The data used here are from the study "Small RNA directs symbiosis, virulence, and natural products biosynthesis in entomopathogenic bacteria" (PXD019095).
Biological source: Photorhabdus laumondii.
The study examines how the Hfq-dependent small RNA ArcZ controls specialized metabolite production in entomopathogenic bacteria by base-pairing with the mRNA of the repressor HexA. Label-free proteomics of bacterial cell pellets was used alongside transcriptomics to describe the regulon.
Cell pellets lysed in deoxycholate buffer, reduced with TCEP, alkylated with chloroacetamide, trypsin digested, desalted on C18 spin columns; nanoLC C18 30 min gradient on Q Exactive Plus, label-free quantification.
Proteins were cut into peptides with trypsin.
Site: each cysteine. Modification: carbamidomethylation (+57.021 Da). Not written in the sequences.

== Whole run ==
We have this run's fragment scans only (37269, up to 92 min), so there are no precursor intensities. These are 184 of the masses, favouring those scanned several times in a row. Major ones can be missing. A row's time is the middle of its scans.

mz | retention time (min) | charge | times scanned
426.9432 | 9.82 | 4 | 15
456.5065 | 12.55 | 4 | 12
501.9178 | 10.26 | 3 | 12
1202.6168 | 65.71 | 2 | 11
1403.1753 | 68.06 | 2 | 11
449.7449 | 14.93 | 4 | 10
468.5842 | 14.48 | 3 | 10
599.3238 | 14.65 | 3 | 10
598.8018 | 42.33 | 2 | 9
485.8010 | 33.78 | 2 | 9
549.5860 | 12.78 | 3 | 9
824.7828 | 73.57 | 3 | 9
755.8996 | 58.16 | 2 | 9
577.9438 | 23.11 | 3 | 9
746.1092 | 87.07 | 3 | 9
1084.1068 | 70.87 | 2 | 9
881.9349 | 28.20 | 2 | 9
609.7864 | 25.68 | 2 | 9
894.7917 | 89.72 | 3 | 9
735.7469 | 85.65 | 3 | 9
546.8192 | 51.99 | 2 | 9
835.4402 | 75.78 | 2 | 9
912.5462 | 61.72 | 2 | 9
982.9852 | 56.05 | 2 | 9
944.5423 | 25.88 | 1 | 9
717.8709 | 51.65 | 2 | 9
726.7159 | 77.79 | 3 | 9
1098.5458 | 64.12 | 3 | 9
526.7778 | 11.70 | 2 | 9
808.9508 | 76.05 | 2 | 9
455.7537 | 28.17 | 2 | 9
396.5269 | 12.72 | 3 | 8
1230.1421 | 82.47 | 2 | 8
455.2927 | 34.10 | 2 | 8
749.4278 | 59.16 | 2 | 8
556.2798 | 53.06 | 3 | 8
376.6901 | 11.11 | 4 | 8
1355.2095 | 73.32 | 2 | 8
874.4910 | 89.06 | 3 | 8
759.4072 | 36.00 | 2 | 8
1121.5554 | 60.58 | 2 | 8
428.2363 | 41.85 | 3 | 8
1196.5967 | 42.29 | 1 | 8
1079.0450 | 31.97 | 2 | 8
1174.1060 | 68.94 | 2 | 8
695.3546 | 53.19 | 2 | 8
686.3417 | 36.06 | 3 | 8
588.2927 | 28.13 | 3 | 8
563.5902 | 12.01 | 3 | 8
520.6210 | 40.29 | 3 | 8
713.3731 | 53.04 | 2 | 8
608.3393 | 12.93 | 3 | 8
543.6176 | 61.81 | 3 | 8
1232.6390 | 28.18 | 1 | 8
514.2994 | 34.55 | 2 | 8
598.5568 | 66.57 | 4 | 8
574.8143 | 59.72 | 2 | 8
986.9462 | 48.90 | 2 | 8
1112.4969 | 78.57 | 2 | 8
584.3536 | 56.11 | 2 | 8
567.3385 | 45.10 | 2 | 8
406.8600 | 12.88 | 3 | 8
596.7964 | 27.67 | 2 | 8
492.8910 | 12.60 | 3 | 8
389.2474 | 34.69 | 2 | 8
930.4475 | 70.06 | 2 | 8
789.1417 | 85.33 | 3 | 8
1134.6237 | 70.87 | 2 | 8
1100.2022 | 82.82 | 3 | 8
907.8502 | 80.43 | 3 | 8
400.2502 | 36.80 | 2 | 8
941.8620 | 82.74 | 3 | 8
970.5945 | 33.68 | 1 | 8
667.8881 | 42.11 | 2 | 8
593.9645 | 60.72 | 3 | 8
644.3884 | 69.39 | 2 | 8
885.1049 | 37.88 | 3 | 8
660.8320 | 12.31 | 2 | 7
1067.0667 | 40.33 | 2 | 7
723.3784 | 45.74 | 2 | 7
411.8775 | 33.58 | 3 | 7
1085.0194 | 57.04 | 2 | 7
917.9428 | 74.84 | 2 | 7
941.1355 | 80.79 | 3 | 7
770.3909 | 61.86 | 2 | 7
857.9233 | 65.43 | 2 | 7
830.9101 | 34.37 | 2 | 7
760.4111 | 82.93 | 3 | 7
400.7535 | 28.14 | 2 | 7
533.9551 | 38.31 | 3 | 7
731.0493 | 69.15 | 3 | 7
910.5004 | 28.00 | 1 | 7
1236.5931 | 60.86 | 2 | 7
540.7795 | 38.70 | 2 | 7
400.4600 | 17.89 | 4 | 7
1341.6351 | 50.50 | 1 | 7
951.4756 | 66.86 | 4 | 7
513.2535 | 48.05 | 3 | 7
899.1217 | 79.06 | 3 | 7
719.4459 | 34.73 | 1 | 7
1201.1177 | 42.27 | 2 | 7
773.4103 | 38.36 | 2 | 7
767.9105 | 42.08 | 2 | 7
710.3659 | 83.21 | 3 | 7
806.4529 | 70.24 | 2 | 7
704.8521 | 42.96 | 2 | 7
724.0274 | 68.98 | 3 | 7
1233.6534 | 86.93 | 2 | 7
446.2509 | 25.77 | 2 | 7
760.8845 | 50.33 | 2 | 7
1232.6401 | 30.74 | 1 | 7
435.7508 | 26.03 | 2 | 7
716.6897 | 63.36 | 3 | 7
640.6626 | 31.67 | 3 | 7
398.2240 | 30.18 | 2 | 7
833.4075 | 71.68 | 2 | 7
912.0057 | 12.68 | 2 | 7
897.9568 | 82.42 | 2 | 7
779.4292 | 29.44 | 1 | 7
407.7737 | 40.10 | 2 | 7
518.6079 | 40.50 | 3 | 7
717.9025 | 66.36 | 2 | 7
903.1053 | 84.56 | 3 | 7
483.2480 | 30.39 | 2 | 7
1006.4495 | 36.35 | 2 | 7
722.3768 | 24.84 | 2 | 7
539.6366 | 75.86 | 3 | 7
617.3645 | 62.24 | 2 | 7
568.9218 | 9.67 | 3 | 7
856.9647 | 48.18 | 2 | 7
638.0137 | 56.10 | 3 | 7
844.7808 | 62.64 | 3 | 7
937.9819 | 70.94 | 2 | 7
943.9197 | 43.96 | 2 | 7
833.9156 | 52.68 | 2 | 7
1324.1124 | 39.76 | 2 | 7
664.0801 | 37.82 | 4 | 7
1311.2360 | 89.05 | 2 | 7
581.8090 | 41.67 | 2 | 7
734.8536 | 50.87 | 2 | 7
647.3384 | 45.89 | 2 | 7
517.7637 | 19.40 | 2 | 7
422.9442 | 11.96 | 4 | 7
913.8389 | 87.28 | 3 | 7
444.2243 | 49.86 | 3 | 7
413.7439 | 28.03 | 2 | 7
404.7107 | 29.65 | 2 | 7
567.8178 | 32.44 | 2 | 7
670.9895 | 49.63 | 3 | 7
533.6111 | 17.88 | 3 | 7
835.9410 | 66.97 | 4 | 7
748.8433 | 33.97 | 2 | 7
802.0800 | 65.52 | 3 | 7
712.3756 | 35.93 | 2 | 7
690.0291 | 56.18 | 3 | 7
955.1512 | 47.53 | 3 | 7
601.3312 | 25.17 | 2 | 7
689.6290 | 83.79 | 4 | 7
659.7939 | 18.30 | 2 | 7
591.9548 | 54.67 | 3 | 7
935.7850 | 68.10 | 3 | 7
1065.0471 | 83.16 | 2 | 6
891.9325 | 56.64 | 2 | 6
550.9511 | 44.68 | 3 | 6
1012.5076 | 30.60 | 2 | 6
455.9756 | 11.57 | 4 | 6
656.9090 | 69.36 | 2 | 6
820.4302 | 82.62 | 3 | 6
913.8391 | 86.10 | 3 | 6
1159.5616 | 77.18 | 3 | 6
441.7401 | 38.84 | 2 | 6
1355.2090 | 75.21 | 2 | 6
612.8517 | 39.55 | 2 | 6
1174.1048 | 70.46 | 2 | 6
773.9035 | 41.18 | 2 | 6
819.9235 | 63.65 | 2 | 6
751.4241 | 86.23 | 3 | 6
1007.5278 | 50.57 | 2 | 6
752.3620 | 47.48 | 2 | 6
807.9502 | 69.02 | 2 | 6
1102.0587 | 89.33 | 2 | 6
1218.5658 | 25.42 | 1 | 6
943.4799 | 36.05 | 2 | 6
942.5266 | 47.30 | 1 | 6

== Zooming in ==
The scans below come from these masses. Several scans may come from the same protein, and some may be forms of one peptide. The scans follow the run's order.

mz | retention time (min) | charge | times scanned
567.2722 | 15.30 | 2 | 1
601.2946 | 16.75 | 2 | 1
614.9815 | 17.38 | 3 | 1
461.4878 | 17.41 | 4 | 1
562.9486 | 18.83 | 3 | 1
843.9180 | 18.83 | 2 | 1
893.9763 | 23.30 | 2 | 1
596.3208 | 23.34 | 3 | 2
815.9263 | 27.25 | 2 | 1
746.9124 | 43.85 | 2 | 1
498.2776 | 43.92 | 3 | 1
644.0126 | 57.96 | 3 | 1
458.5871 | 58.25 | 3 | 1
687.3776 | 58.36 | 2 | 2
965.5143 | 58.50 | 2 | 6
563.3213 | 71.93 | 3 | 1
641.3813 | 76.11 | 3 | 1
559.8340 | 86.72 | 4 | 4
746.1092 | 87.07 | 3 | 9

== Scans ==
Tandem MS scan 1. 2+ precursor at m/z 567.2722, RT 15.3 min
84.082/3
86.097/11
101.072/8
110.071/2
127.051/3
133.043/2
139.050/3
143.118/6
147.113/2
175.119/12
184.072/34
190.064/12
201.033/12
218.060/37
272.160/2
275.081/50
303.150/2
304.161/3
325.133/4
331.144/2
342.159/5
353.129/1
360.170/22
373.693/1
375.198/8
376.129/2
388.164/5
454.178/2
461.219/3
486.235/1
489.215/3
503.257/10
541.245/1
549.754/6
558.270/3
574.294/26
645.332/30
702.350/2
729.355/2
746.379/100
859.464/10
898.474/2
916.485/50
Interpreted peaks:
175.119 y(1)
304.161 y(2)
375.198 y(3)
503.257 y(4)
574.294 y(5)
645.332 y(6)
746.379 y(7)
373.693 y(7)^2
859.464 y(8)
916.485 y(9)
218.060 b(2)
275.081 b(3)
388.164 b(4)
489.215 b(5)
486.235 y(4)-NH3
729.355 y(7)-NH3
898.474 y(9)-H2O
190.064 a(2)
360.170 a(4)
461.219 a(5)
558.270 parent-H2O^2
272.160 internal GIT
331.144 internal CGI
86.097 imm(L/I)
101.072 imm(Q)
133.043 imm(C(cam))
Best match: GCGITAAQAER
ID confidence: 0.99

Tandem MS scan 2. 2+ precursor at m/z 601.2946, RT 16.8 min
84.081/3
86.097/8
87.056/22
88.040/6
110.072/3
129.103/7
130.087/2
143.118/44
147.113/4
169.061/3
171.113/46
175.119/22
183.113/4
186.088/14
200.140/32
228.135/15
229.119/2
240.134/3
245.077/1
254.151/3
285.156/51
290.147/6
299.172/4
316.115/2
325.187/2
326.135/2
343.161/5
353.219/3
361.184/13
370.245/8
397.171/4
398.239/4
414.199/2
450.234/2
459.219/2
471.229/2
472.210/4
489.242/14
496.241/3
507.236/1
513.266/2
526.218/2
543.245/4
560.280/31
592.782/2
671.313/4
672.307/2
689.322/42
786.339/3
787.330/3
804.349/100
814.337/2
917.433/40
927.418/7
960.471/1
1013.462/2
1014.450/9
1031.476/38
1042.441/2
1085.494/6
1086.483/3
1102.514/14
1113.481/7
Interpreted peaks:
175.119 y(1)
290.147 y(2)
361.184 y(3)
489.242 y(4)
560.280 y(5)
689.322 y(6)
804.349 y(7)
917.433 y(8)
459.219 y(8)^2
1031.476 y(9)
1102.514 y(10)
171.113 b(2)
285.156 b(3)
398.239 b(4)
513.266 b(5)
471.229 y(4)-H2O
472.210 y(4)-NH3
671.313 y(6)-H2O
786.339 y(7)-H2O
787.330 y(7)-NH3
1013.462 y(9)-H2O
1014.450 y(9)-NH3
507.236 y(9)-H2O^2
1085.494 y(10)-NH3
496.241 b(5)-NH3
143.118 a(2)
370.245 a(4)
592.782 parent-NH3^2
186.088 internal AN
200.140 internal NL-CO
228.135 internal NL
229.119 internal LD
245.077 internal DE
299.172 internal ANL
316.115 internal DEA
343.161 internal NLD
414.199 internal ANLD
86.097 imm(L/I)
87.056 imm(N)
88.040 imm(D)
672.307 y(6)-H2O isotope
1086.483 y(10)-NH3 isotope
Best match: VANLDEAQADR
ID confidence: 0.99

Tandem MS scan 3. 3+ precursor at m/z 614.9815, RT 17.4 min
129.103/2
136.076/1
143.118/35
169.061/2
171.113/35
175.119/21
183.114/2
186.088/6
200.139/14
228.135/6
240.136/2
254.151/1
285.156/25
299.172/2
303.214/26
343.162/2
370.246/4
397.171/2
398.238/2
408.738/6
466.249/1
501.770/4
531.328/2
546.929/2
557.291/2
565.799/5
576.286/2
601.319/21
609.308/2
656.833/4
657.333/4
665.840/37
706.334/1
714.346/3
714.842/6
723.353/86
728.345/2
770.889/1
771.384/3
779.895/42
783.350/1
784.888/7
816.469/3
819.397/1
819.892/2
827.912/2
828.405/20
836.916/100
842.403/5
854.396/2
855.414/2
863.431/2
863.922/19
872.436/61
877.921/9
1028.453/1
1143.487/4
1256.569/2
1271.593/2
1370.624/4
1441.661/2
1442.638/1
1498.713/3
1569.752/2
Compared with scan 2, this peptide measures about 641.35 Da heavier. Shared peaks include that scan's b(2), b(3), b(4) and y(1). Shifted by that mass, divided by the ion's charge: that scan's y(8)^2 to 779.895 (y(13)^2 here).
Interpreted peaks:
175.119 y(1)
303.214 y(2)
531.328 y(4)
816.469 y(6)
408.738 y(6)^2
466.249 y(7)^2
501.770 y(8)^2
565.799 y(9)^2
601.319 y(10)^2
665.840 y(11)^2
723.353 y(12)^2
779.895 y(13)^2
836.916 y(14)^2
872.436 y(15)^2
171.113 b(2)
285.156 b(3)
398.238 b(4)
557.291 y(9)-NH3^2
657.333 y(11)-NH3^2
714.346 y(12)-H2O^2
714.842 y(12)-NH3^2
771.384 y(13)-NH3^2
827.912 y(14)-H2O^2
828.405 y(14)-NH3^2
863.431 y(15)-H2O^2
863.922 y(15)-NH3^2
143.118 a(2)
370.246 a(4)
609.308 parent-NH3^3
186.088 internal AN
200.139 internal NL-CO
228.135 internal NL
299.172 internal ANL
343.162 internal NLD
Best match: VANLDEAQADREVEKR
ID confidence: 0.99

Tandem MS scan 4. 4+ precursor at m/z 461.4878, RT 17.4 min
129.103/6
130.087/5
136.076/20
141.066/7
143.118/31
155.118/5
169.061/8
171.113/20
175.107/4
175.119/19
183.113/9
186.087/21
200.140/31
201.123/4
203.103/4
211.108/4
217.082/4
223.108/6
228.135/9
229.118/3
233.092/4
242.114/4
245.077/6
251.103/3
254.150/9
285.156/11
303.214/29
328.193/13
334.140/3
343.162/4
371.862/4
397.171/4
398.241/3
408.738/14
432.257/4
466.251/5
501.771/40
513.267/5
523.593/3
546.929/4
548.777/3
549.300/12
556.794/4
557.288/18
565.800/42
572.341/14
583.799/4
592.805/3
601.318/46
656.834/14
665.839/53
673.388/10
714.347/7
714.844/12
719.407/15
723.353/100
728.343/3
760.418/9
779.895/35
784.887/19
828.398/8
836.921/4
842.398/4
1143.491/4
The same neutral mass as scan 3, at another charge and at about the same time. Shared peaks include scan 3's y(7)^2, y(8)^2, y(9)^2, y(10)^2, y(11)^2, y(12)^2, y(13)^2 and y(14)^2.
Interpreted peaks:
175.119 y(1)
303.214 y(2)
432.257 y(3)
408.738 y(6)^2
466.251 y(7)^2
501.771 y(8)^2
565.800 y(9)^2
601.318 y(10)^2
665.839 y(11)^2
723.353 y(12)^2
779.895 y(13)^2
836.921 y(14)^2
171.113 b(2)
285.156 b(3)
398.241 b(4)
513.267 b(5)
556.794 y(9)-H2O^2
557.288 y(9)-NH3^2
592.805 y(10)-NH3^2
714.347 y(12)-H2O^2
714.844 y(12)-NH3^2
828.398 y(14)-NH3^2
143.118 a(2)
186.087 internal AN
200.140 internal NL-CO
201.123 internal LD-CO
217.082 internal DE-CO
228.135 internal NL
229.118 internal LD
245.077 internal DE
343.162 internal NLD
Best match: VANLDEAQADREVEKR
ID confidence: 0.99

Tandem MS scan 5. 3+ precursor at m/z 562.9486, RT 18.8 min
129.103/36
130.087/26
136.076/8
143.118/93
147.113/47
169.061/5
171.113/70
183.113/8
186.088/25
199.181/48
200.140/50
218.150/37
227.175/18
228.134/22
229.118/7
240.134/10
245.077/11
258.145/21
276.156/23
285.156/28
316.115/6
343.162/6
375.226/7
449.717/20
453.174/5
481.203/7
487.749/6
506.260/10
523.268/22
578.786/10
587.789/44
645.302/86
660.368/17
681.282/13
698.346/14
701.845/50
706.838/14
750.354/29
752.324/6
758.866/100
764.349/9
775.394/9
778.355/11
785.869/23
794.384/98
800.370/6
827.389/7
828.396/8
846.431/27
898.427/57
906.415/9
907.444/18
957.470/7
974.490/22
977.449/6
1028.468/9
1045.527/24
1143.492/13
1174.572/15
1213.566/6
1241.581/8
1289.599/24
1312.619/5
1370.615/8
Relative to scan 4, this peptide measures about 156.10 Da lighter. Shared peaks include that scan's b(2) and b(3). Shifted by that mass, divided by the ion's charge: scan 4's y(2) to 147.113 (y(1) here), y(3) to 276.156 (y(2) here), y(9)^2 to 487.749 (y(8)^2 here), y(10)^2 to 523.268 (y(9)^2 here), y(11)^2 to 587.789 (y(10)^2 here).
Interpreted peaks:
147.113 y(1)
276.156 y(2)
375.226 y(3)
660.368 y(5)
775.394 y(6)
846.431 y(7)
974.490 y(8)
487.749 y(8)^2
1045.527 y(9)
523.268 y(9)^2
1174.572 y(10)
587.789 y(10)^2
1289.599 y(11)
645.302 y(11)^2
701.845 y(12)^2
758.866 y(13)^2
794.384 y(14)^2
171.113 b(2)
285.156 b(3)
1312.619 b(12)
129.103 y(1)-H2O
130.087 y(1)-NH3
258.145 y(2)-H2O
957.470 y(8)-NH3
578.786 y(10)-H2O^2
750.354 y(13)-NH3^2
785.869 y(14)-NH3^2
143.118 a(2)
186.088 internal AN
200.140 internal NL-CO
228.134 internal NL
229.118 internal LD
245.077 internal DE
316.115 internal DEA
343.162 internal NLD
Best match: VANLDEAQADREVEK
ID confidence: 0.99
Looks chimeric with: LIAEHDLDAK [z=2] - y(2) 218.150, b(2) 227.175, y(6) 698.346, y(7) 827.389, y(8) 898.427, b(8) 907.444

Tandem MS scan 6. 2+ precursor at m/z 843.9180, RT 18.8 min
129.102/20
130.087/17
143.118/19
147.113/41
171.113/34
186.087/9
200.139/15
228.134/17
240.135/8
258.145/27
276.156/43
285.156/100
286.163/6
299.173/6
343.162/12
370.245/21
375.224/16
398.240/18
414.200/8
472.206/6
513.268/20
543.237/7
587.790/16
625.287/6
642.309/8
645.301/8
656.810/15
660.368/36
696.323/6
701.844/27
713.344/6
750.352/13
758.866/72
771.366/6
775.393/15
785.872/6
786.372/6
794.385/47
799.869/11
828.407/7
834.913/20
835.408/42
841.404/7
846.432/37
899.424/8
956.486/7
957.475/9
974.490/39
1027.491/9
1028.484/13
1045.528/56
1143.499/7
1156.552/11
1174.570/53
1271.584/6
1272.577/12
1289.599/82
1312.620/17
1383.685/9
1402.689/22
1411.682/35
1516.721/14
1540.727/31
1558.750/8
The same neutral mass as scan 5, at another charge and at about the same time. Recurring here: scan 5's y(9), y(10), y(10)^2, y(11), y(11)^2, y(12)^2, y(13)^2 and y(14)^2.
Interpreted peaks:
147.113 y(1)
276.156 y(2)
375.224 y(3)
660.368 y(5)
775.393 y(6)
846.432 y(7)
974.490 y(8)
1045.528 y(9)
1174.570 y(10)
587.790 y(10)^2
1289.599 y(11)
645.301 y(11)^2
1402.689 y(12)
701.844 y(12)^2
1516.721 y(13)
758.866 y(13)^2
794.385 y(14)^2
171.113 b(2)
285.156 b(3)
398.240 b(4)
513.268 b(5)
642.309 b(6)
713.344 b(7)
841.404 b(8)
1312.620 b(12)
656.810 b(12)^2
1411.682 b(13)
1540.727 b(14)
129.102 y(1)-H2O
130.087 y(1)-NH3
258.145 y(2)-H2O
956.486 y(8)-H2O
1156.552 y(10)-H2O
1271.584 y(11)-H2O
1272.577 y(11)-NH3
750.352 y(13)-NH3^2
785.872 y(14)-NH3^2
625.287 b(6)-NH3
696.323 b(7)-NH3
143.118 a(2)
370.245 a(4)
1383.685 a(13)
834.913 parent-H2O^2
835.408 parent-NH3^2
186.087 internal AN
200.139 internal NL-CO
228.134 internal NL
299.173 internal ANL
343.162 internal NLD
414.200 internal ANLD
472.206 internal NLDE
286.163 b(3) isotope
786.372 y(14)-NH3^2 isotope
Best match: VANLDEAQADREVEK
ID confidence: 0.99

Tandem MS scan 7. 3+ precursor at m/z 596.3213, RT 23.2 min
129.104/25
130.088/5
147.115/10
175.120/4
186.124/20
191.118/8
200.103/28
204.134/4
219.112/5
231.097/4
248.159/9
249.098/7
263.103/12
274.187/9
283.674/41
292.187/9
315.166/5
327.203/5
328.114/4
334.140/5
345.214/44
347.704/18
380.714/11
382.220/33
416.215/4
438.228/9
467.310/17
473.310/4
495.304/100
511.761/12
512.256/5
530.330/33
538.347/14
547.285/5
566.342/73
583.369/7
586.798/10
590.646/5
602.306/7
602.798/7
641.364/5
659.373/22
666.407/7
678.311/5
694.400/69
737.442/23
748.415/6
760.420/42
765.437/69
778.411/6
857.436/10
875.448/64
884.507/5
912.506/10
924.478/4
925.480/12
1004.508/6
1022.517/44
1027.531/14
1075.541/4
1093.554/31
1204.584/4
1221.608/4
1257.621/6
Interpreted peaks:
147.115 y(1)
248.159 y(2)
345.214 y(3)
473.310 y(4)
530.330 y(5)
659.373 y(6)
760.420 y(7)
380.714 y(7)^2
875.448 y(8)
438.228 y(8)^2
1022.517 y(9)
511.761 y(9)^2
1093.554 y(10)
547.285 y(10)^2
1221.608 y(11)
382.220 b(4)
495.304 b(5)
566.342 b(6)
283.674 b(6)^2
694.400 b(7)
347.704 b(7)^2
765.437 b(8)
912.506 b(9)
1027.531 b(10)
1257.621 b(12)
129.104 y(1)-H2O
130.088 y(1)-NH3
327.203 y(3)-H2O
641.364 y(6)-H2O
857.436 y(8)-H2O
1004.508 y(9)-H2O
1075.541 y(10)-H2O
1204.584 y(11)-NH3
602.306 y(11)-H2O^2
602.798 y(11)-NH3^2
778.411 y(15)-H2O^2
748.415 b(8)-NH3
467.310 a(5)
538.347 a(6)
666.407 a(7)
737.442 a(8)
884.507 a(9)
590.646 parent-NH3^3
186.124 internal GK
191.118 internal AF-CO
200.103 internal AQ
219.112 internal AF
231.097 internal TE
263.103 internal FD
315.166 internal EGK
334.140 internal AFD
416.215 internal TEGK
512.256 y(9)^2 isotope
Best match: RGPAIAQAFDTEGKPTK
ID confidence: 0.99

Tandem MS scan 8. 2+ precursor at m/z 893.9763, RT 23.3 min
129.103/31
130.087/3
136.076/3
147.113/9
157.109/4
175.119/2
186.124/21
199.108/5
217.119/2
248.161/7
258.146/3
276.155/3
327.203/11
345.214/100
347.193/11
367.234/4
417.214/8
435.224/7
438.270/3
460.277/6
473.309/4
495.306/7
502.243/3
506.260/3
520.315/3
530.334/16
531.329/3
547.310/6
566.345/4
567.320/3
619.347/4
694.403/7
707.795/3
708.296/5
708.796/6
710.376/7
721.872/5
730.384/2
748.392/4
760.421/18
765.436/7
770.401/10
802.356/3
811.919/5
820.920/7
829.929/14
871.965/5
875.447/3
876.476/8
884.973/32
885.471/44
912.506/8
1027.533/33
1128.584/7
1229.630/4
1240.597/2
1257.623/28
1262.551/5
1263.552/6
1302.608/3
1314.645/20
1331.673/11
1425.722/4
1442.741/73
The same neutral mass as scan 7, at another charge and at about the same time. The peaks in common include scan 7's b(12), y(1), y(2), y(3), y(4), y(5), y(7) and y(8).
Interpreted peaks:
147.113 y(1)
248.161 y(2)
345.214 y(3)
473.309 y(4)
530.334 y(5)
760.421 y(7)
875.447 y(8)
495.306 b(5)
566.345 b(6)
694.403 b(7)
765.436 b(8)
912.506 b(9)
1027.533 b(10)
1128.584 b(11)
1257.623 b(12)
1314.645 b(13)
1442.741 b(14)
721.872 b(14)^2
770.401 b(15)^2
820.920 b(16)^2
129.103 y(1)-H2O
130.087 y(1)-NH3
327.203 y(3)-H2O
1240.597 b(12)-NH3
1425.722 b(14)-NH3
811.919 b(16)-H2O^2
1229.630 a(12)
884.973 parent-H2O^2
885.471 parent-NH3^2
186.124 internal GK
199.108 internal PT
531.329 y(5) isotope
Best match: RGPAIAQAFDTEGKPTK
ID confidence: 0.99

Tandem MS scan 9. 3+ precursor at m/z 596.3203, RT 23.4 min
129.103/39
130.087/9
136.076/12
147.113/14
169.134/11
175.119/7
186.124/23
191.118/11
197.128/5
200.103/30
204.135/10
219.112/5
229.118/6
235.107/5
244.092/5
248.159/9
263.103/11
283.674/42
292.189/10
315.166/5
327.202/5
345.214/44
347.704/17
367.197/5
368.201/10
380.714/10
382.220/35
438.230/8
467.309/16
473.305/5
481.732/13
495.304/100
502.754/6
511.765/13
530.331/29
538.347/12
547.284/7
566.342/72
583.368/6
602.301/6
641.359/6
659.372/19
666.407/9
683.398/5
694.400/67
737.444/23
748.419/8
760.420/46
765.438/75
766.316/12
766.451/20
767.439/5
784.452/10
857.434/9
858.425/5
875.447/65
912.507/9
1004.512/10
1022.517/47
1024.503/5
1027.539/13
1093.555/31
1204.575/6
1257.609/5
The same neutral mass as scan 8, at another charge and at about the same time. The peaks in common include scan 8's b(10), y(1), y(2), y(3), y(4), y(5), y(7) and y(8).
Interpreted peaks:
147.113 y(1)
248.159 y(2)
345.214 y(3)
473.305 y(4)
530.331 y(5)
659.372 y(6)
760.420 y(7)
380.714 y(7)^2
875.447 y(8)
438.230 y(8)^2
1022.517 y(9)
511.765 y(9)^2
1093.555 y(10)
547.284 y(10)^2
382.220 b(4)
495.304 b(5)
566.342 b(6)
283.674 b(6)^2
694.400 b(7)
347.704 b(7)^2
765.438 b(8)
912.507 b(9)
1027.539 b(10)
129.103 y(1)-H2O
130.087 y(1)-NH3
327.202 y(3)-H2O
641.359 y(6)-H2O
857.434 y(8)-H2O
858.425 y(8)-NH3
1004.512 y(9)-H2O
502.754 y(9)-H2O^2
1204.575 y(11)-NH3
602.301 y(11)-H2O^2
748.419 b(8)-NH3
467.309 a(5)
538.347 a(6)
666.407 a(7)
737.444 a(8)
186.124 internal GK
191.118 internal AF-CO
200.103 internal AQ
219.112 internal AF
235.107 internal FD-CO
263.103 internal FD
315.166 internal EGK
766.451 b(8) isotope
Best match: RGPAIAQAFDTEGKPTK
ID confidence: 0.99

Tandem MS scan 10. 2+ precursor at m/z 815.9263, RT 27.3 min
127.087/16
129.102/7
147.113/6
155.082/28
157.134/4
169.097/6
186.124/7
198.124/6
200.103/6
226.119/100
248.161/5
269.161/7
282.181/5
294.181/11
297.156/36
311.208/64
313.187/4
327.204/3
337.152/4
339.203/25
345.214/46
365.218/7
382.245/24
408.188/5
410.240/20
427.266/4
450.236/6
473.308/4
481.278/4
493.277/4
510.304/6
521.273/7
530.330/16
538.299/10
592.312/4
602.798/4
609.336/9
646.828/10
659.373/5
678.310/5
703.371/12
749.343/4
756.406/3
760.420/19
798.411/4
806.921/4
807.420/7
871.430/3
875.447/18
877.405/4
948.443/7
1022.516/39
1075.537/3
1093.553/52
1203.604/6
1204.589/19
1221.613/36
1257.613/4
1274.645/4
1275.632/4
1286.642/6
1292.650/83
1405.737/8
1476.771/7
Against scan 8, the neutral mass is about 156.10 Da lighter. Recurring here: scan 8's y(1), y(2), y(3), y(4), y(5), y(7) and y(8). Moved by the same mass: that scan's b(5) to 339.203 (b(4) here), b(6) to 410.240 (b(5) here), b(7) to 538.299 (b(6) here), b(8) to 609.336 (b(7) here), b(9) to 756.406 (b(8) here).
Interpreted peaks:
147.113 y(1)
248.161 y(2)
345.214 y(3)
473.308 y(4)
530.330 y(5)
659.373 y(6)
760.420 y(7)
875.447 y(8)
1022.516 y(9)
1093.553 y(10)
1221.613 y(11)
1292.650 y(12)
646.828 y(12)^2
1405.737 y(13)
703.371 y(13)^2
1476.771 y(14)
155.082 b(2)
226.119 b(3)
339.203 b(4)
410.240 b(5)
538.299 b(6)
609.336 b(7)
756.406 b(8)
871.430 b(9)
1286.642 b(13)
129.102 y(1)-H2O
327.204 y(3)-H2O
1075.537 y(10)-H2O
1203.604 y(11)-H2O
1204.589 y(11)-NH3
602.798 y(11)-NH3^2
1274.645 y(12)-H2O
1275.632 y(12)-NH3
521.273 b(6)-NH3
592.312 b(7)-NH3
127.087 a(2)
198.124 a(3)
311.208 a(4)
382.245 a(5)
510.304 a(6)
806.921 parent-H2O^2
807.420 parent-NH3^2
169.097 internal PA
186.124 internal GK
200.103 internal AQ
282.181 internal PAI
313.187 internal IAQ
481.278 internal PAIAQ
Best match: GPAIAQAFDTEGKPTK
ID confidence: 0.99

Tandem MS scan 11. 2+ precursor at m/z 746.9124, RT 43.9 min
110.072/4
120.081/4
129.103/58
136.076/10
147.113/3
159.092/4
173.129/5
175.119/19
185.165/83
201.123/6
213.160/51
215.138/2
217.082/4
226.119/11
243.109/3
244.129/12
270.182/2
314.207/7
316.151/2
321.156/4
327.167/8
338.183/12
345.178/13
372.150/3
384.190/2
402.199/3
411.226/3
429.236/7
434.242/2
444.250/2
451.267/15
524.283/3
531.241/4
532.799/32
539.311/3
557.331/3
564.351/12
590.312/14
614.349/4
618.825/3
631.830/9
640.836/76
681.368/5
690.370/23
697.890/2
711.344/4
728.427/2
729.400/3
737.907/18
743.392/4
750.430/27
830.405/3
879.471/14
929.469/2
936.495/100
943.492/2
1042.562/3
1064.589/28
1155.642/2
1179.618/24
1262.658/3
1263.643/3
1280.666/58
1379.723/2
Interpreted peaks:
175.119 y(1)
338.183 y(2)
451.267 y(3)
564.351 y(4)
750.430 y(5)
879.471 y(6)
936.495 y(7)
1064.589 y(8)
532.799 y(8)^2
1179.618 y(9)
590.312 y(9)^2
1280.666 y(10)
640.836 y(10)^2
1379.723 y(11)
690.370 y(11)^2
213.160 b(2)
314.207 b(3)
429.236 b(4)
557.331 b(5)
614.349 b(6)
743.392 b(7)
929.469 b(8)
1042.562 b(9)
1155.642 b(10)
321.156 y(2)-NH3
434.242 y(3)-NH3
524.283 y(8)-NH3^2
1262.658 y(10)-H2O
1263.643 y(10)-NH3
631.830 y(10)-H2O^2
681.368 y(11)-H2O^2
411.226 b(4)-H2O
185.165 a(2)
737.907 parent-H2O^2
173.129 internal VT-CO
201.123 internal VT
217.082 internal TD
244.129 internal DK
316.151 internal VTD
327.167 internal TDK-H2O
345.178 internal TDK
402.199 internal TDKG
444.250 internal VTDK
136.076 imm(Y)
159.092 imm(W)
Best match: LVTDKGEWLLYR
ID confidence: 0.99

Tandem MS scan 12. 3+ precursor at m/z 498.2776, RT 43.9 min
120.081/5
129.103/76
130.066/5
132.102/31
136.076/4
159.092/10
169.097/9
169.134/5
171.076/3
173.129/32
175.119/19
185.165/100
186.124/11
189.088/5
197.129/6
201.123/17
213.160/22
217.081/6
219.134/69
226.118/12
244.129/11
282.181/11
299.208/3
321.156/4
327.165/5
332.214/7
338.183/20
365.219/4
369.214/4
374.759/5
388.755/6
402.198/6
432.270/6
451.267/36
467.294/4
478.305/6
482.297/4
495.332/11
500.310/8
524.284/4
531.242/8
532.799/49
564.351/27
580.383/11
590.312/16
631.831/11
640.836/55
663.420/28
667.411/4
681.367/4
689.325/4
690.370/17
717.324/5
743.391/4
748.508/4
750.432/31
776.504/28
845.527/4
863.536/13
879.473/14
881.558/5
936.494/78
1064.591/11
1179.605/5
The same neutral mass as scan 11, in a different charge state and at about the same time. Shared peaks include that scan's y(5), y(6), y(7), y(8), y(8)^2, y(9)^2, y(10)^2 and y(11)^2.
Interpreted peaks:
175.119 y(1)
338.183 y(2)
451.267 y(3)
564.351 y(4)
750.432 y(5)
879.473 y(6)
936.494 y(7)
1064.591 y(8)
532.799 y(8)^2
590.312 y(9)^2
640.836 y(10)^2
690.370 y(11)^2
213.160 b(2)
743.391 b(7)
321.156 y(2)-NH3
524.284 y(8)-NH3^2
631.831 y(10)-H2O^2
681.367 y(11)-H2O^2
185.165 a(2)
173.129 internal VT-CO
186.124 internal KG
189.088 internal TD-CO
201.123 internal VT
217.081 internal TD
244.129 internal DK
402.198 internal TDKG
136.076 imm(Y)
159.092 imm(W)
Best match: LVTDKGEWLLYR
ID confidence: 0.99
Looks chimeric with: IGKPVPALSI [z=2] - y(1) 132.102, y(2) 219.134, b(3) 299.208, y(3) 332.214, b(5) 495.332, y(5) 500.310, b(7) 663.420, b(8) 776.504, b(9) 863.536, y(9) 881.558

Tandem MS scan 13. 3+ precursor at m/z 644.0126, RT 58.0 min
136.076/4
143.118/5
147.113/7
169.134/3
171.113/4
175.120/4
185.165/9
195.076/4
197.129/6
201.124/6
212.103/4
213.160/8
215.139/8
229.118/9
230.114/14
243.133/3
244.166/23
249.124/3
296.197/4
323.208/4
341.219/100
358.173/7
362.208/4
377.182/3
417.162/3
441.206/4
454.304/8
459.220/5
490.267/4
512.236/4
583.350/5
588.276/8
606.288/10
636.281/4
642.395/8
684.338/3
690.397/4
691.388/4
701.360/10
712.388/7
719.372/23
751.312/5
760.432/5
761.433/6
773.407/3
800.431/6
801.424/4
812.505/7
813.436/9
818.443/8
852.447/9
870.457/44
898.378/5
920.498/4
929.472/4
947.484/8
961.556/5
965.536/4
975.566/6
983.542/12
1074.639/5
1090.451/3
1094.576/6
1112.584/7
Interpreted peaks:
147.113 y(1)
244.166 y(2)
341.219 y(3)
171.113 y(3)^2
454.304 y(4)
583.350 y(5)
712.388 y(6)
813.436 y(7)
870.457 y(8)
983.542 y(9)
1112.584 y(10)
230.114 b(2)
358.173 b(3)
459.220 b(4)
606.288 b(5)
719.372 b(6)
818.443 b(7)
947.484 b(8)
323.208 y(3)-H2O
852.447 y(8)-H2O
965.536 y(9)-H2O
1094.576 y(10)-H2O
212.103 b(2)-H2O
441.206 b(4)-H2O
588.276 b(5)-H2O
701.360 b(6)-H2O
800.431 b(7)-H2O
929.472 b(8)-H2O
691.388 a(6)
185.165 internal LV-CO
201.124 internal VE-CO
213.160 internal LV
215.139 internal EI-CO
229.118 internal VE
243.133 internal EI
249.124 internal TF
362.208 internal TFL
377.182 internal QTF
417.162 internal GTEE
490.267 internal QTFL
801.424 b(7)-H2O isotope
Best match: TQQTFLVEIGTEELPPK
ID confidence: 0.99
Looks chimeric with: KIQQAFFGLFDGTTDDK [z=3] - y(6) 636.281, y(7) 751.312, y(8) 898.378, b(8) 920.498

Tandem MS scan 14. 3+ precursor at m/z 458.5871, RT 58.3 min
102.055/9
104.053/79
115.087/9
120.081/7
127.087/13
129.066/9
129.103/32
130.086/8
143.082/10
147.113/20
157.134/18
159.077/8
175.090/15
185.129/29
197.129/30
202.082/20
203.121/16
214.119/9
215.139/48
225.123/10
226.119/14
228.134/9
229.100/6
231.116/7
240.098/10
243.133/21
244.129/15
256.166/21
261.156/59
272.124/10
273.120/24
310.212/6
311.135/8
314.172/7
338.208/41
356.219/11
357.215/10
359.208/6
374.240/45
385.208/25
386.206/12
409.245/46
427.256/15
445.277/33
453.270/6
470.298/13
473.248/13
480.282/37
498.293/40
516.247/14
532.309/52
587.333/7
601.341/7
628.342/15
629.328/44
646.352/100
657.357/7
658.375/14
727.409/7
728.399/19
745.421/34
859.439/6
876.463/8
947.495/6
Interpreted peaks:
147.113 y(1)
261.156 y(2)
374.240 y(3)
445.277 y(4)
532.309 y(5)
646.352 y(6)
745.421 y(7)
876.463 y(8)
947.495 y(9)
243.133 b(2)
356.219 b(3)
427.256 b(4)
498.293 b(5)
629.328 b(6)
728.399 b(7)
129.103 y(1)-H2O
130.086 y(1)-NH3
244.129 y(2)-NH3
357.215 y(3)-NH3
628.342 y(6)-H2O
727.409 y(7)-H2O
859.439 y(8)-NH3
225.123 b(2)-H2O
338.208 b(3)-H2O
409.245 b(4)-H2O
480.282 b(5)-H2O
102.055 a(1)
215.139 a(2)
470.298 a(5)
601.341 a(6)
115.087 internal AA-CO
143.082 internal AA
157.134 internal LA-CO
159.077 internal SA
185.129 internal LA
202.082 internal NS
203.121 internal MV-CO
214.119 internal VN
228.134 internal LN
231.116 internal MV
256.166 internal LAA
273.120 internal NSA
386.206 internal NSAL
104.053 imm(M)
Best match: ELLAAMVNSALNK
ID confidence: 0.99

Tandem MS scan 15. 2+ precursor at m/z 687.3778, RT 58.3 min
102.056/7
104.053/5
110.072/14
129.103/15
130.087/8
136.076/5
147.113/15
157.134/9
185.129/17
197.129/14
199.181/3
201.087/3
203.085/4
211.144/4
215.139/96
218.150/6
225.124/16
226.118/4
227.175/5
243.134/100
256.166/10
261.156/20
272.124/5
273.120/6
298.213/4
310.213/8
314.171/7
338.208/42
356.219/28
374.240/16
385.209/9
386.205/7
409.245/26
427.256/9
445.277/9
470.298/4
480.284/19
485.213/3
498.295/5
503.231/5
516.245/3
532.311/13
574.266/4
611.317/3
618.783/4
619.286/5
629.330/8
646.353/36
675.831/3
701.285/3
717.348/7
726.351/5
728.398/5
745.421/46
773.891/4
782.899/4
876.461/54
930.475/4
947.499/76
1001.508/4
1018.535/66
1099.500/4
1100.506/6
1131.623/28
The same neutral mass as scan 14, at another charge and at about the same time. The peaks in common include that scan's y(2), y(3), y(4), y(5), y(6), y(7), y(8) and y(9).
Interpreted peaks:
147.113 y(1)
261.156 y(2)
374.240 y(3)
445.277 y(4)
532.311 y(5)
646.353 y(6)
745.421 y(7)
876.461 y(8)
947.499 y(9)
1018.535 y(10)
1131.623 y(11)
243.134 b(2)
356.219 b(3)
427.256 b(4)
498.295 b(5)
629.330 b(6)
728.398 b(7)
129.103 y(1)-H2O
130.087 y(1)-NH3
930.475 y(9)-NH3
1001.508 y(10)-NH3
225.124 b(2)-H2O
338.208 b(3)-H2O
409.245 b(4)-H2O
480.284 b(5)-H2O
611.317 b(6)-H2O
102.056 a(1)
215.139 a(2)
470.298 a(5)
157.134 internal LA-CO
185.129 internal LA
199.181 internal LL-CO
203.085 internal AM
227.175 internal LL
256.166 internal LAA
273.120 internal NSA
298.213 internal LLA
386.205 internal NSAL
104.053 imm(M)
Best match: ELLAAMVNSALNK
ID confidence: 0.99

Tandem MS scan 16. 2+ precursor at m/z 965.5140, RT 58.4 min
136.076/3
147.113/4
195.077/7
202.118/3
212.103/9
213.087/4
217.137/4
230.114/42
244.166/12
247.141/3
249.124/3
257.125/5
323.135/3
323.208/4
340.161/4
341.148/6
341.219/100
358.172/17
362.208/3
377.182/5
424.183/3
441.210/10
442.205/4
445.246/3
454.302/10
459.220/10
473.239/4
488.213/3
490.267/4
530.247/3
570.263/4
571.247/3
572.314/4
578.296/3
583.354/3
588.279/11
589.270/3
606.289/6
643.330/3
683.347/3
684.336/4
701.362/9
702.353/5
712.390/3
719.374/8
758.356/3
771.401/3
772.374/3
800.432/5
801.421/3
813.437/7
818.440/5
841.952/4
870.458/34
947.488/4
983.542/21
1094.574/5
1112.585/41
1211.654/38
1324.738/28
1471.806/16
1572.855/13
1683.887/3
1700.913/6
Same neutral mass as scan 13, in a different charge state and at about the same time. Recurring here: that scan's y(2), y(3), y(4), y(6), y(7), y(8), y(9) and y(10).
Interpreted peaks:
147.113 y(1)
244.166 y(2)
341.219 y(3)
454.302 y(4)
712.390 y(6)
813.437 y(7)
870.458 y(8)
983.542 y(9)
1112.585 y(10)
1211.654 y(11)
1324.738 y(12)
1471.806 y(13)
1572.855 y(14)
1700.913 y(15)
230.114 b(2)
358.172 b(3)
459.220 b(4)
606.289 b(5)
719.374 b(6)
818.440 b(7)
947.488 b(8)
323.208 y(3)-H2O
1094.574 y(10)-H2O
1683.887 y(15)-NH3
841.952 y(15)-H2O^2
212.103 b(2)-H2O
213.087 b(2)-NH3
340.161 b(3)-H2O
341.148 b(3)-NH3
441.210 b(4)-H2O
588.279 b(5)-H2O
701.362 b(6)-H2O
702.353 b(6)-NH3
800.432 b(7)-H2O
801.421 b(7)-NH3
202.118 a(2)
578.296 a(5)
249.124 internal TF
257.125 internal QQ
362.208 internal TFL
377.182 internal QTF
490.267 internal QTFL
442.205 b(4)-H2O isotope
Best match: TQQTFLVEIGTEELPPK
ID confidence: 0.99

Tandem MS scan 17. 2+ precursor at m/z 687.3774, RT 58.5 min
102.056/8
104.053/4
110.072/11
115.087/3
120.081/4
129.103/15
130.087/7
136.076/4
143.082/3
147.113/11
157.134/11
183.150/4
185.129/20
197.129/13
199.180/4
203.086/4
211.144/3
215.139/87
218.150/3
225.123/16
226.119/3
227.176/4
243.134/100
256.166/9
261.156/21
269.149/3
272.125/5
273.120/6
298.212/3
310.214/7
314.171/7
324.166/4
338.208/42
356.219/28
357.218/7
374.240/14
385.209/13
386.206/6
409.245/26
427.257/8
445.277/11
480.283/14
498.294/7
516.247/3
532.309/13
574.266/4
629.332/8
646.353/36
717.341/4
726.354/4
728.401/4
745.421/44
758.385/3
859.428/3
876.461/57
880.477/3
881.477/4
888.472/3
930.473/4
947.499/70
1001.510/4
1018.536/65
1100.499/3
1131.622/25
Same neutral mass as scan 14, in a different charge state and at about the same time. The peaks in common include that scan's y(2), y(3), y(4), y(5), y(6), y(7), y(8) and y(9).
Interpreted peaks:
147.113 y(1)
261.156 y(2)
374.240 y(3)
445.277 y(4)
532.309 y(5)
646.353 y(6)
745.421 y(7)
876.461 y(8)
947.499 y(9)
1018.536 y(10)
1131.622 y(11)
243.134 b(2)
356.219 b(3)
427.257 b(4)
498.294 b(5)
629.332 b(6)
728.401 b(7)
129.103 y(1)-H2O
130.087 y(1)-NH3
357.218 y(3)-NH3
859.428 y(8)-NH3
930.473 y(9)-NH3
1001.510 y(10)-NH3
225.123 b(2)-H2O
338.208 b(3)-H2O
409.245 b(4)-H2O
480.283 b(5)-H2O
102.056 a(1)
215.139 a(2)
115.087 internal AA-CO
143.082 internal AA
157.134 internal LA-CO
185.129 internal LA
199.180 internal LL-CO
203.086 internal AM
227.176 internal LL
256.166 internal LAA
273.120 internal NSA
298.212 internal LLA
386.206 internal NSAL
104.053 imm(M)
Best match: ELLAAMVNSALNK
ID confidence: 0.99

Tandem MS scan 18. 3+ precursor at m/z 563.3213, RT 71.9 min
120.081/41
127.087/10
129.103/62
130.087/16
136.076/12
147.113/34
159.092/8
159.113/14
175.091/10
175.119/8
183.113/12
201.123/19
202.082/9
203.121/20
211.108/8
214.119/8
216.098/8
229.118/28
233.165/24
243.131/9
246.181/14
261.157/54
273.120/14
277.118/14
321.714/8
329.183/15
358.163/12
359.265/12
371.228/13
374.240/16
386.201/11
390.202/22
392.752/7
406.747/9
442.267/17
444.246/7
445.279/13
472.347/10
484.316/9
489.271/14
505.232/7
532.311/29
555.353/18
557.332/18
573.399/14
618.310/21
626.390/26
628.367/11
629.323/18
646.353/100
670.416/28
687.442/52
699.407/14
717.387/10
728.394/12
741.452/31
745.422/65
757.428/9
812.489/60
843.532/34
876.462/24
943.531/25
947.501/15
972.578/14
Relative to scan 15, this peptide measures about 314.20 Da heavier. Shared peaks include that scan's y(2), y(3), y(4), y(5), y(6), y(7), y(8) and y(9). Shifted by that mass: that scan's b(2) to 557.332 (b(5) here), b(3) to 670.416 (b(6) here), b(4) to 741.452 (b(7) here), b(5) to 812.489 (b(8) here), b(6) to 943.531 (b(9) here).
Interpreted peaks:
147.113 y(1)
261.157 y(2)
374.240 y(3)
445.279 y(4)
532.311 y(5)
646.353 y(6)
745.422 y(7)
876.462 y(8)
947.501 y(9)
444.246 b(4)
557.332 b(5)
670.416 b(6)
741.452 b(7)
371.228 b(7)^2
812.489 b(8)
406.747 b(8)^2
943.531 b(9)
129.103 y(1)-H2O
130.087 y(1)-NH3
629.323 y(6)-NH3
728.394 y(7)-NH3
159.113 a(2)
202.082 internal NS
214.119 internal VN
243.131 internal EL
273.120 internal NSA
386.201 internal NSAL
484.316 internal KELL
Best match: SVKELLAAMVNSALNK
ID confidence: 0.99

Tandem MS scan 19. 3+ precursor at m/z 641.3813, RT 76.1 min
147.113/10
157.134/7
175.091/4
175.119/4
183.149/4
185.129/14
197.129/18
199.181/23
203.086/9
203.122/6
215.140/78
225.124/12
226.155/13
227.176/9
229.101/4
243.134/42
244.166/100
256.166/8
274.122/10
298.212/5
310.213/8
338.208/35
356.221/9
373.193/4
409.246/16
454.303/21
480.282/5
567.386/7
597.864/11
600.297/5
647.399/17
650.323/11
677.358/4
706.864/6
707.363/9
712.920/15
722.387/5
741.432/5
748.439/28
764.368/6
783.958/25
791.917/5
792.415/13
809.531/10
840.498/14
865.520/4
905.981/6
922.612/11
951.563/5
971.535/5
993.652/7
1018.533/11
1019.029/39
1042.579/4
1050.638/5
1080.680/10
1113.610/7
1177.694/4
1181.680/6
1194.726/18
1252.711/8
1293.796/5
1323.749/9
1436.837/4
Compared with scan 15, this peptide measures about 548.38 Da heavier. The peaks in common include that scan's b(2), b(3) and y(1). Shifted by that mass: scan 15's y(2) to 809.531 (y(7) here), y(3) to 922.612 (y(8) here), y(4) to 993.652 (y(9) here), y(5) to 1080.680 (y(10) here), y(6) to 1194.726 (y(11) here).
Interpreted peaks:
147.113 y(1)
244.166 y(2)
454.303 y(4)
567.386 y(5)
809.531 y(7)
922.612 y(8)
993.652 y(9)
1080.680 y(10)
1194.726 y(11)
597.864 y(11)^2
1293.796 y(12)
647.399 y(12)^2
712.920 y(13)^2
748.439 y(14)^2
783.958 y(15)^2
840.498 y(16)^2
243.134 b(2)
356.221 b(3)
1113.610 b(11)
226.155 y(2)-H2O
1177.694 y(11)-NH3
225.124 b(2)-H2O
338.208 b(3)-H2O
409.246 b(4)-H2O
480.282 b(5)-H2O
215.140 a(2)
157.134 internal LA-CO
175.091 internal AM-CO
185.129 internal LA
199.181 internal LL-CO
203.086 internal AM
227.176 internal LL
256.166 internal LAA
274.122 internal AAM
298.212 internal LLA
373.193 internal AAMV
Best match: ELLAAMVNSALNKLPIPK
ID confidence: 0.90

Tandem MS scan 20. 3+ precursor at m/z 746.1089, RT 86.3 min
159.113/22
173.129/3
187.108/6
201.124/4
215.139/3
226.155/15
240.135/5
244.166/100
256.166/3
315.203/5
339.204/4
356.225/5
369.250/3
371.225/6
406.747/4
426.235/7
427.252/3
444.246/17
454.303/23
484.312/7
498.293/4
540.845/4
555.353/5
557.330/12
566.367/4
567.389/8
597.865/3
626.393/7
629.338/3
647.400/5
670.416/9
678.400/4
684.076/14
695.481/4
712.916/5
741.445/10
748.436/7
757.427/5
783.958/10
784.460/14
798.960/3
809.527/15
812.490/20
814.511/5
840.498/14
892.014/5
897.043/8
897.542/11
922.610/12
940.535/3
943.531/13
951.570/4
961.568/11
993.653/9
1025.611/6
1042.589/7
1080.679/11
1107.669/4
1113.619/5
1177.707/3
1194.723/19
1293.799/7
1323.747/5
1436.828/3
Against scan 19, this peptide measures about 314.18 Da heavier. The peaks in common include scan 19's y(11), y(11)^2, y(12), y(12)^2, y(13)^2, y(14)^2, y(15)^2 and y(16)^2. Shifted by that mass: scan 19's b(2) to 557.330 (b(5) here), b(3) to 670.416 (b(6) here).
Interpreted peaks:
244.166 y(2)
454.303 y(4)
567.389 y(5)
695.481 y(6)
809.527 y(7)
922.610 y(8)
993.653 y(9)
1080.679 y(10)
540.845 y(10)^2
1194.723 y(11)
597.865 y(11)^2
1293.799 y(12)
647.400 y(12)^2
712.916 y(13)^2
748.436 y(14)^2
783.958 y(15)^2
840.498 y(16)^2
897.043 y(17)^2
961.568 y(18)^2
1025.611 y(19)^2
684.076 y(19)^3
187.108 b(2)
315.203 b(3)
444.246 b(4)
557.330 b(5)
670.416 b(6)
741.445 b(7)
371.225 b(7)^2
812.490 b(8)
406.747 b(8)^2
943.531 b(9)
1042.589 b(10)
892.014 b(17)^2
940.535 b(18)^2
226.155 y(2)-H2O
1177.707 y(11)-NH3
426.235 b(4)-H2O
159.113 a(2)
256.166 internal LAA
356.225 internal ELL
369.250 internal LLAA
427.252 internal ELLA
484.312 internal KELL
784.460 y(15)^2 isotope
897.542 y(17)^2 isotope
Best match: SVKELLAAMVNSALNKLPIPK
ID confidence: 0.99

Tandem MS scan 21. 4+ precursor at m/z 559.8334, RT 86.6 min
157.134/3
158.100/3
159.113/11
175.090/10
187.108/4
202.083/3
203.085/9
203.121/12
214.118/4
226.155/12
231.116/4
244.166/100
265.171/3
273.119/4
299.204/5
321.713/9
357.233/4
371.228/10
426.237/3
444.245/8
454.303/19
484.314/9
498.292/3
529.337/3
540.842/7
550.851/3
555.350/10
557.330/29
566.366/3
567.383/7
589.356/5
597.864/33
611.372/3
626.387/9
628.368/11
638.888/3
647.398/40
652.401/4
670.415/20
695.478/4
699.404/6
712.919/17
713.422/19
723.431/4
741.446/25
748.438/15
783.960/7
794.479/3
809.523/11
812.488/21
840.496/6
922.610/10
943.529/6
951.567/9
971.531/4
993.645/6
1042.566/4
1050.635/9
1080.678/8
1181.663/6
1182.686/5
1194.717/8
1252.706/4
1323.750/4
The same neutral mass as scan 20, at another charge and at about the same time. Recurring here: that scan's y(10)^2, y(11), y(11)^2, y(12)^2, y(13)^2, y(14)^2, y(15)^2 and y(16)^2.
Interpreted peaks:
244.166 y(2)
454.303 y(4)
567.383 y(5)
695.478 y(6)
809.523 y(7)
922.610 y(8)
993.645 y(9)
1080.678 y(10)
540.842 y(10)^2
1194.717 y(11)
597.864 y(11)^2
647.398 y(12)^2
712.919 y(13)^2
748.438 y(14)^2
783.960 y(15)^2
840.496 y(16)^2
187.108 b(2)
444.245 b(4)
557.330 b(5)
670.415 b(6)
741.446 b(7)
371.228 b(7)^2
812.488 b(8)
943.529 b(9)
226.155 y(2)-H2O
589.356 y(11)-NH3^2
638.888 y(12)-NH3^2
426.237 b(4)-H2O
652.401 b(6)-H2O
794.479 b(8)-H2O
159.113 a(2)
529.337 a(5)
175.090 internal AM-CO
202.083 internal NS
203.085 internal AM
203.121 internal MV-CO
214.118 internal VN
231.116 internal MV
273.119 internal NSA
484.314 internal KELL
713.422 y(13)^2 isotope
Best match: SVKELLAAMVNSALNKLPIPK
ID confidence: 0.99

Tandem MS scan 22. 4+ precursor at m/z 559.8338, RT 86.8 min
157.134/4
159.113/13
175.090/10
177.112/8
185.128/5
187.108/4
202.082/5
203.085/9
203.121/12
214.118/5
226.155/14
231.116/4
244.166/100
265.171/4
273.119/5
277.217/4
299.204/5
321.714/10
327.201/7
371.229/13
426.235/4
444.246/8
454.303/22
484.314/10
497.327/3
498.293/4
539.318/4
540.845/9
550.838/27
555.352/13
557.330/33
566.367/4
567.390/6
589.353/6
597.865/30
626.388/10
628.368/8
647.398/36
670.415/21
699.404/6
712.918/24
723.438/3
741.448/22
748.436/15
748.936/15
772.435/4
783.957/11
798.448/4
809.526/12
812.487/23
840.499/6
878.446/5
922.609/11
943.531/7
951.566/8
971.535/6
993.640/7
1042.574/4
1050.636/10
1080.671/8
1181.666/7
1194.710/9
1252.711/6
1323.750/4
The same neutral mass as scan 20, in a different charge state and at about the same time. Shared peaks include that scan's y(10)^2, y(11), y(11)^2, y(12)^2, y(13)^2, y(14)^2, y(15)^2 and y(16)^2.
Interpreted peaks:
244.166 y(2)
454.303 y(4)
567.390 y(5)
809.526 y(7)
922.609 y(8)
993.640 y(9)
497.327 y(9)^2
1080.671 y(10)
540.845 y(10)^2
1194.710 y(11)
597.865 y(11)^2
647.398 y(12)^2
712.918 y(13)^2
748.436 y(14)^2
783.957 y(15)^2
840.499 y(16)^2
187.108 b(2)
444.246 b(4)
557.330 b(5)
670.415 b(6)
741.448 b(7)
371.229 b(7)^2
812.487 b(8)
943.531 b(9)
226.155 y(2)-H2O
589.353 y(11)-NH3^2
426.235 b(4)-H2O
539.318 b(5)-H2O
327.201 b(6)-NH3^2
723.438 b(7)-H2O
159.113 a(2)
157.134 internal LA-CO
175.090 internal AM-CO
185.128 internal LA
202.082 internal NS
203.085 internal AM
203.121 internal MV-CO
214.118 internal VN
231.116 internal MV
273.119 internal NSA
484.314 internal KELL
748.936 y(14)^2 isotope
Best match: SVKELLAAMVNSALNKLPIPK
ID confidence: 0.99

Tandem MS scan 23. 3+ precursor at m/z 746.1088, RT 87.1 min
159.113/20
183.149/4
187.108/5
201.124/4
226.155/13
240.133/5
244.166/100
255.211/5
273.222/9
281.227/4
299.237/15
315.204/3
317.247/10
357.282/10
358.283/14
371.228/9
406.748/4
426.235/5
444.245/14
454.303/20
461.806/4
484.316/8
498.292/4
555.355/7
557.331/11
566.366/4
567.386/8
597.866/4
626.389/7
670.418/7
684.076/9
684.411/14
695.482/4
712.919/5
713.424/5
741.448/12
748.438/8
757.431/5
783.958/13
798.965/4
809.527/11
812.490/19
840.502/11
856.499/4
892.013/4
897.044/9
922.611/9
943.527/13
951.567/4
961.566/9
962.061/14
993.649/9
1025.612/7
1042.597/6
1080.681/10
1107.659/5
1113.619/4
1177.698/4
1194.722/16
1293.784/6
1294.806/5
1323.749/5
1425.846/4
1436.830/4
The same neutral mass as scan 21, at another charge and at about the same time. The peaks in common include scan 21's y(9), y(10), y(11), y(11)^2, y(13)^2, y(14)^2, y(15)^2 and y(16)^2.
Interpreted peaks:
244.166 y(2)
454.303 y(4)
567.386 y(5)
695.482 y(6)
809.527 y(7)
922.611 y(8)
461.806 y(8)^2
993.649 y(9)
1080.681 y(10)
1194.722 y(11)
597.866 y(11)^2
1293.784 y(12)
712.919 y(13)^2
748.438 y(14)^2
783.958 y(15)^2
840.502 y(16)^2
897.044 y(17)^2
961.566 y(18)^2
1025.612 y(19)^2
684.076 y(19)^3
187.108 b(2)
315.204 b(3)
444.245 b(4)
557.331 b(5)
670.418 b(6)
741.448 b(7)
371.228 b(7)^2
812.490 b(8)
406.748 b(8)^2
943.527 b(9)
1042.597 b(10)
892.013 b(17)^2
226.155 y(2)-H2O
1177.698 y(11)-NH3
426.235 b(4)-H2O
159.113 a(2)
484.316 internal KELL
684.411 y(19)^3 isotope
713.424 y(13)^2 isotope
962.061 y(18)^2 isotope
1294.806 y(12) isotope
Best match: SVKELLAAMVNSALNKLPIPK
ID confidence: 0.99

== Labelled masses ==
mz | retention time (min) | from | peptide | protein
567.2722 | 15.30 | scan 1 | GCGITAAQAER | glyS
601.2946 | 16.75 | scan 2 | VANLDEAQADR | glyS
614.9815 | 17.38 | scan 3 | VANLDEAQADREVEKR | glyS
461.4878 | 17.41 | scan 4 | VANLDEAQADREVEKR | glyS
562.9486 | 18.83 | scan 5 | VANLDEAQADREVEK | glyS
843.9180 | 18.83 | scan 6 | VANLDEAQADREVEK | glyS
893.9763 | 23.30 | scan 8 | RGPAIAQAFDTEGKPTK | glyS
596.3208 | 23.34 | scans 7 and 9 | RGPAIAQAFDTEGKPTK | glyS
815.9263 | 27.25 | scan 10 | GPAIAQAFDTEGKPTK | glyS
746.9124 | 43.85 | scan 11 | LVTDKGEWLLYR | glyS
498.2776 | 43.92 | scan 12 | LVTDKGEWLLYR | glyS
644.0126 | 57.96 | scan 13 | TQQTFLVEIGTEELPPK | glyS
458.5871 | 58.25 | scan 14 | ELLAAMVNSALNK | glyS
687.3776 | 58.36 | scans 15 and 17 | ELLAAMVNSALNK | glyS
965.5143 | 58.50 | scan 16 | TQQTFLVEIGTEELPPK | glyS
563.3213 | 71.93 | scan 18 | SVKELLAAMVNSALNK | glyS
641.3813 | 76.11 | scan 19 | ELLAAMVNSALNKLPIPK | glyS
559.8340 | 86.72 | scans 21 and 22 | SVKELLAAMVNSALNKLPIPK | glyS
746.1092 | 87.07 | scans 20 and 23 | SVKELLAAMVNSALNKLPIPK | glyS

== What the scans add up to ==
- Scans 1, 2, 3, 4, 5, 6, 7, 8, 9, 10, 11, 12, 13, 14, 15, 16, 17, 18, 19, 20, 21, 22 and 23: 12 peptides of Glycine--tRNA ligase beta subunit (glyS, Q7MB99). These scans cover residues 2-18, 58-89, 97-119 and 126-146 of its 689 residues.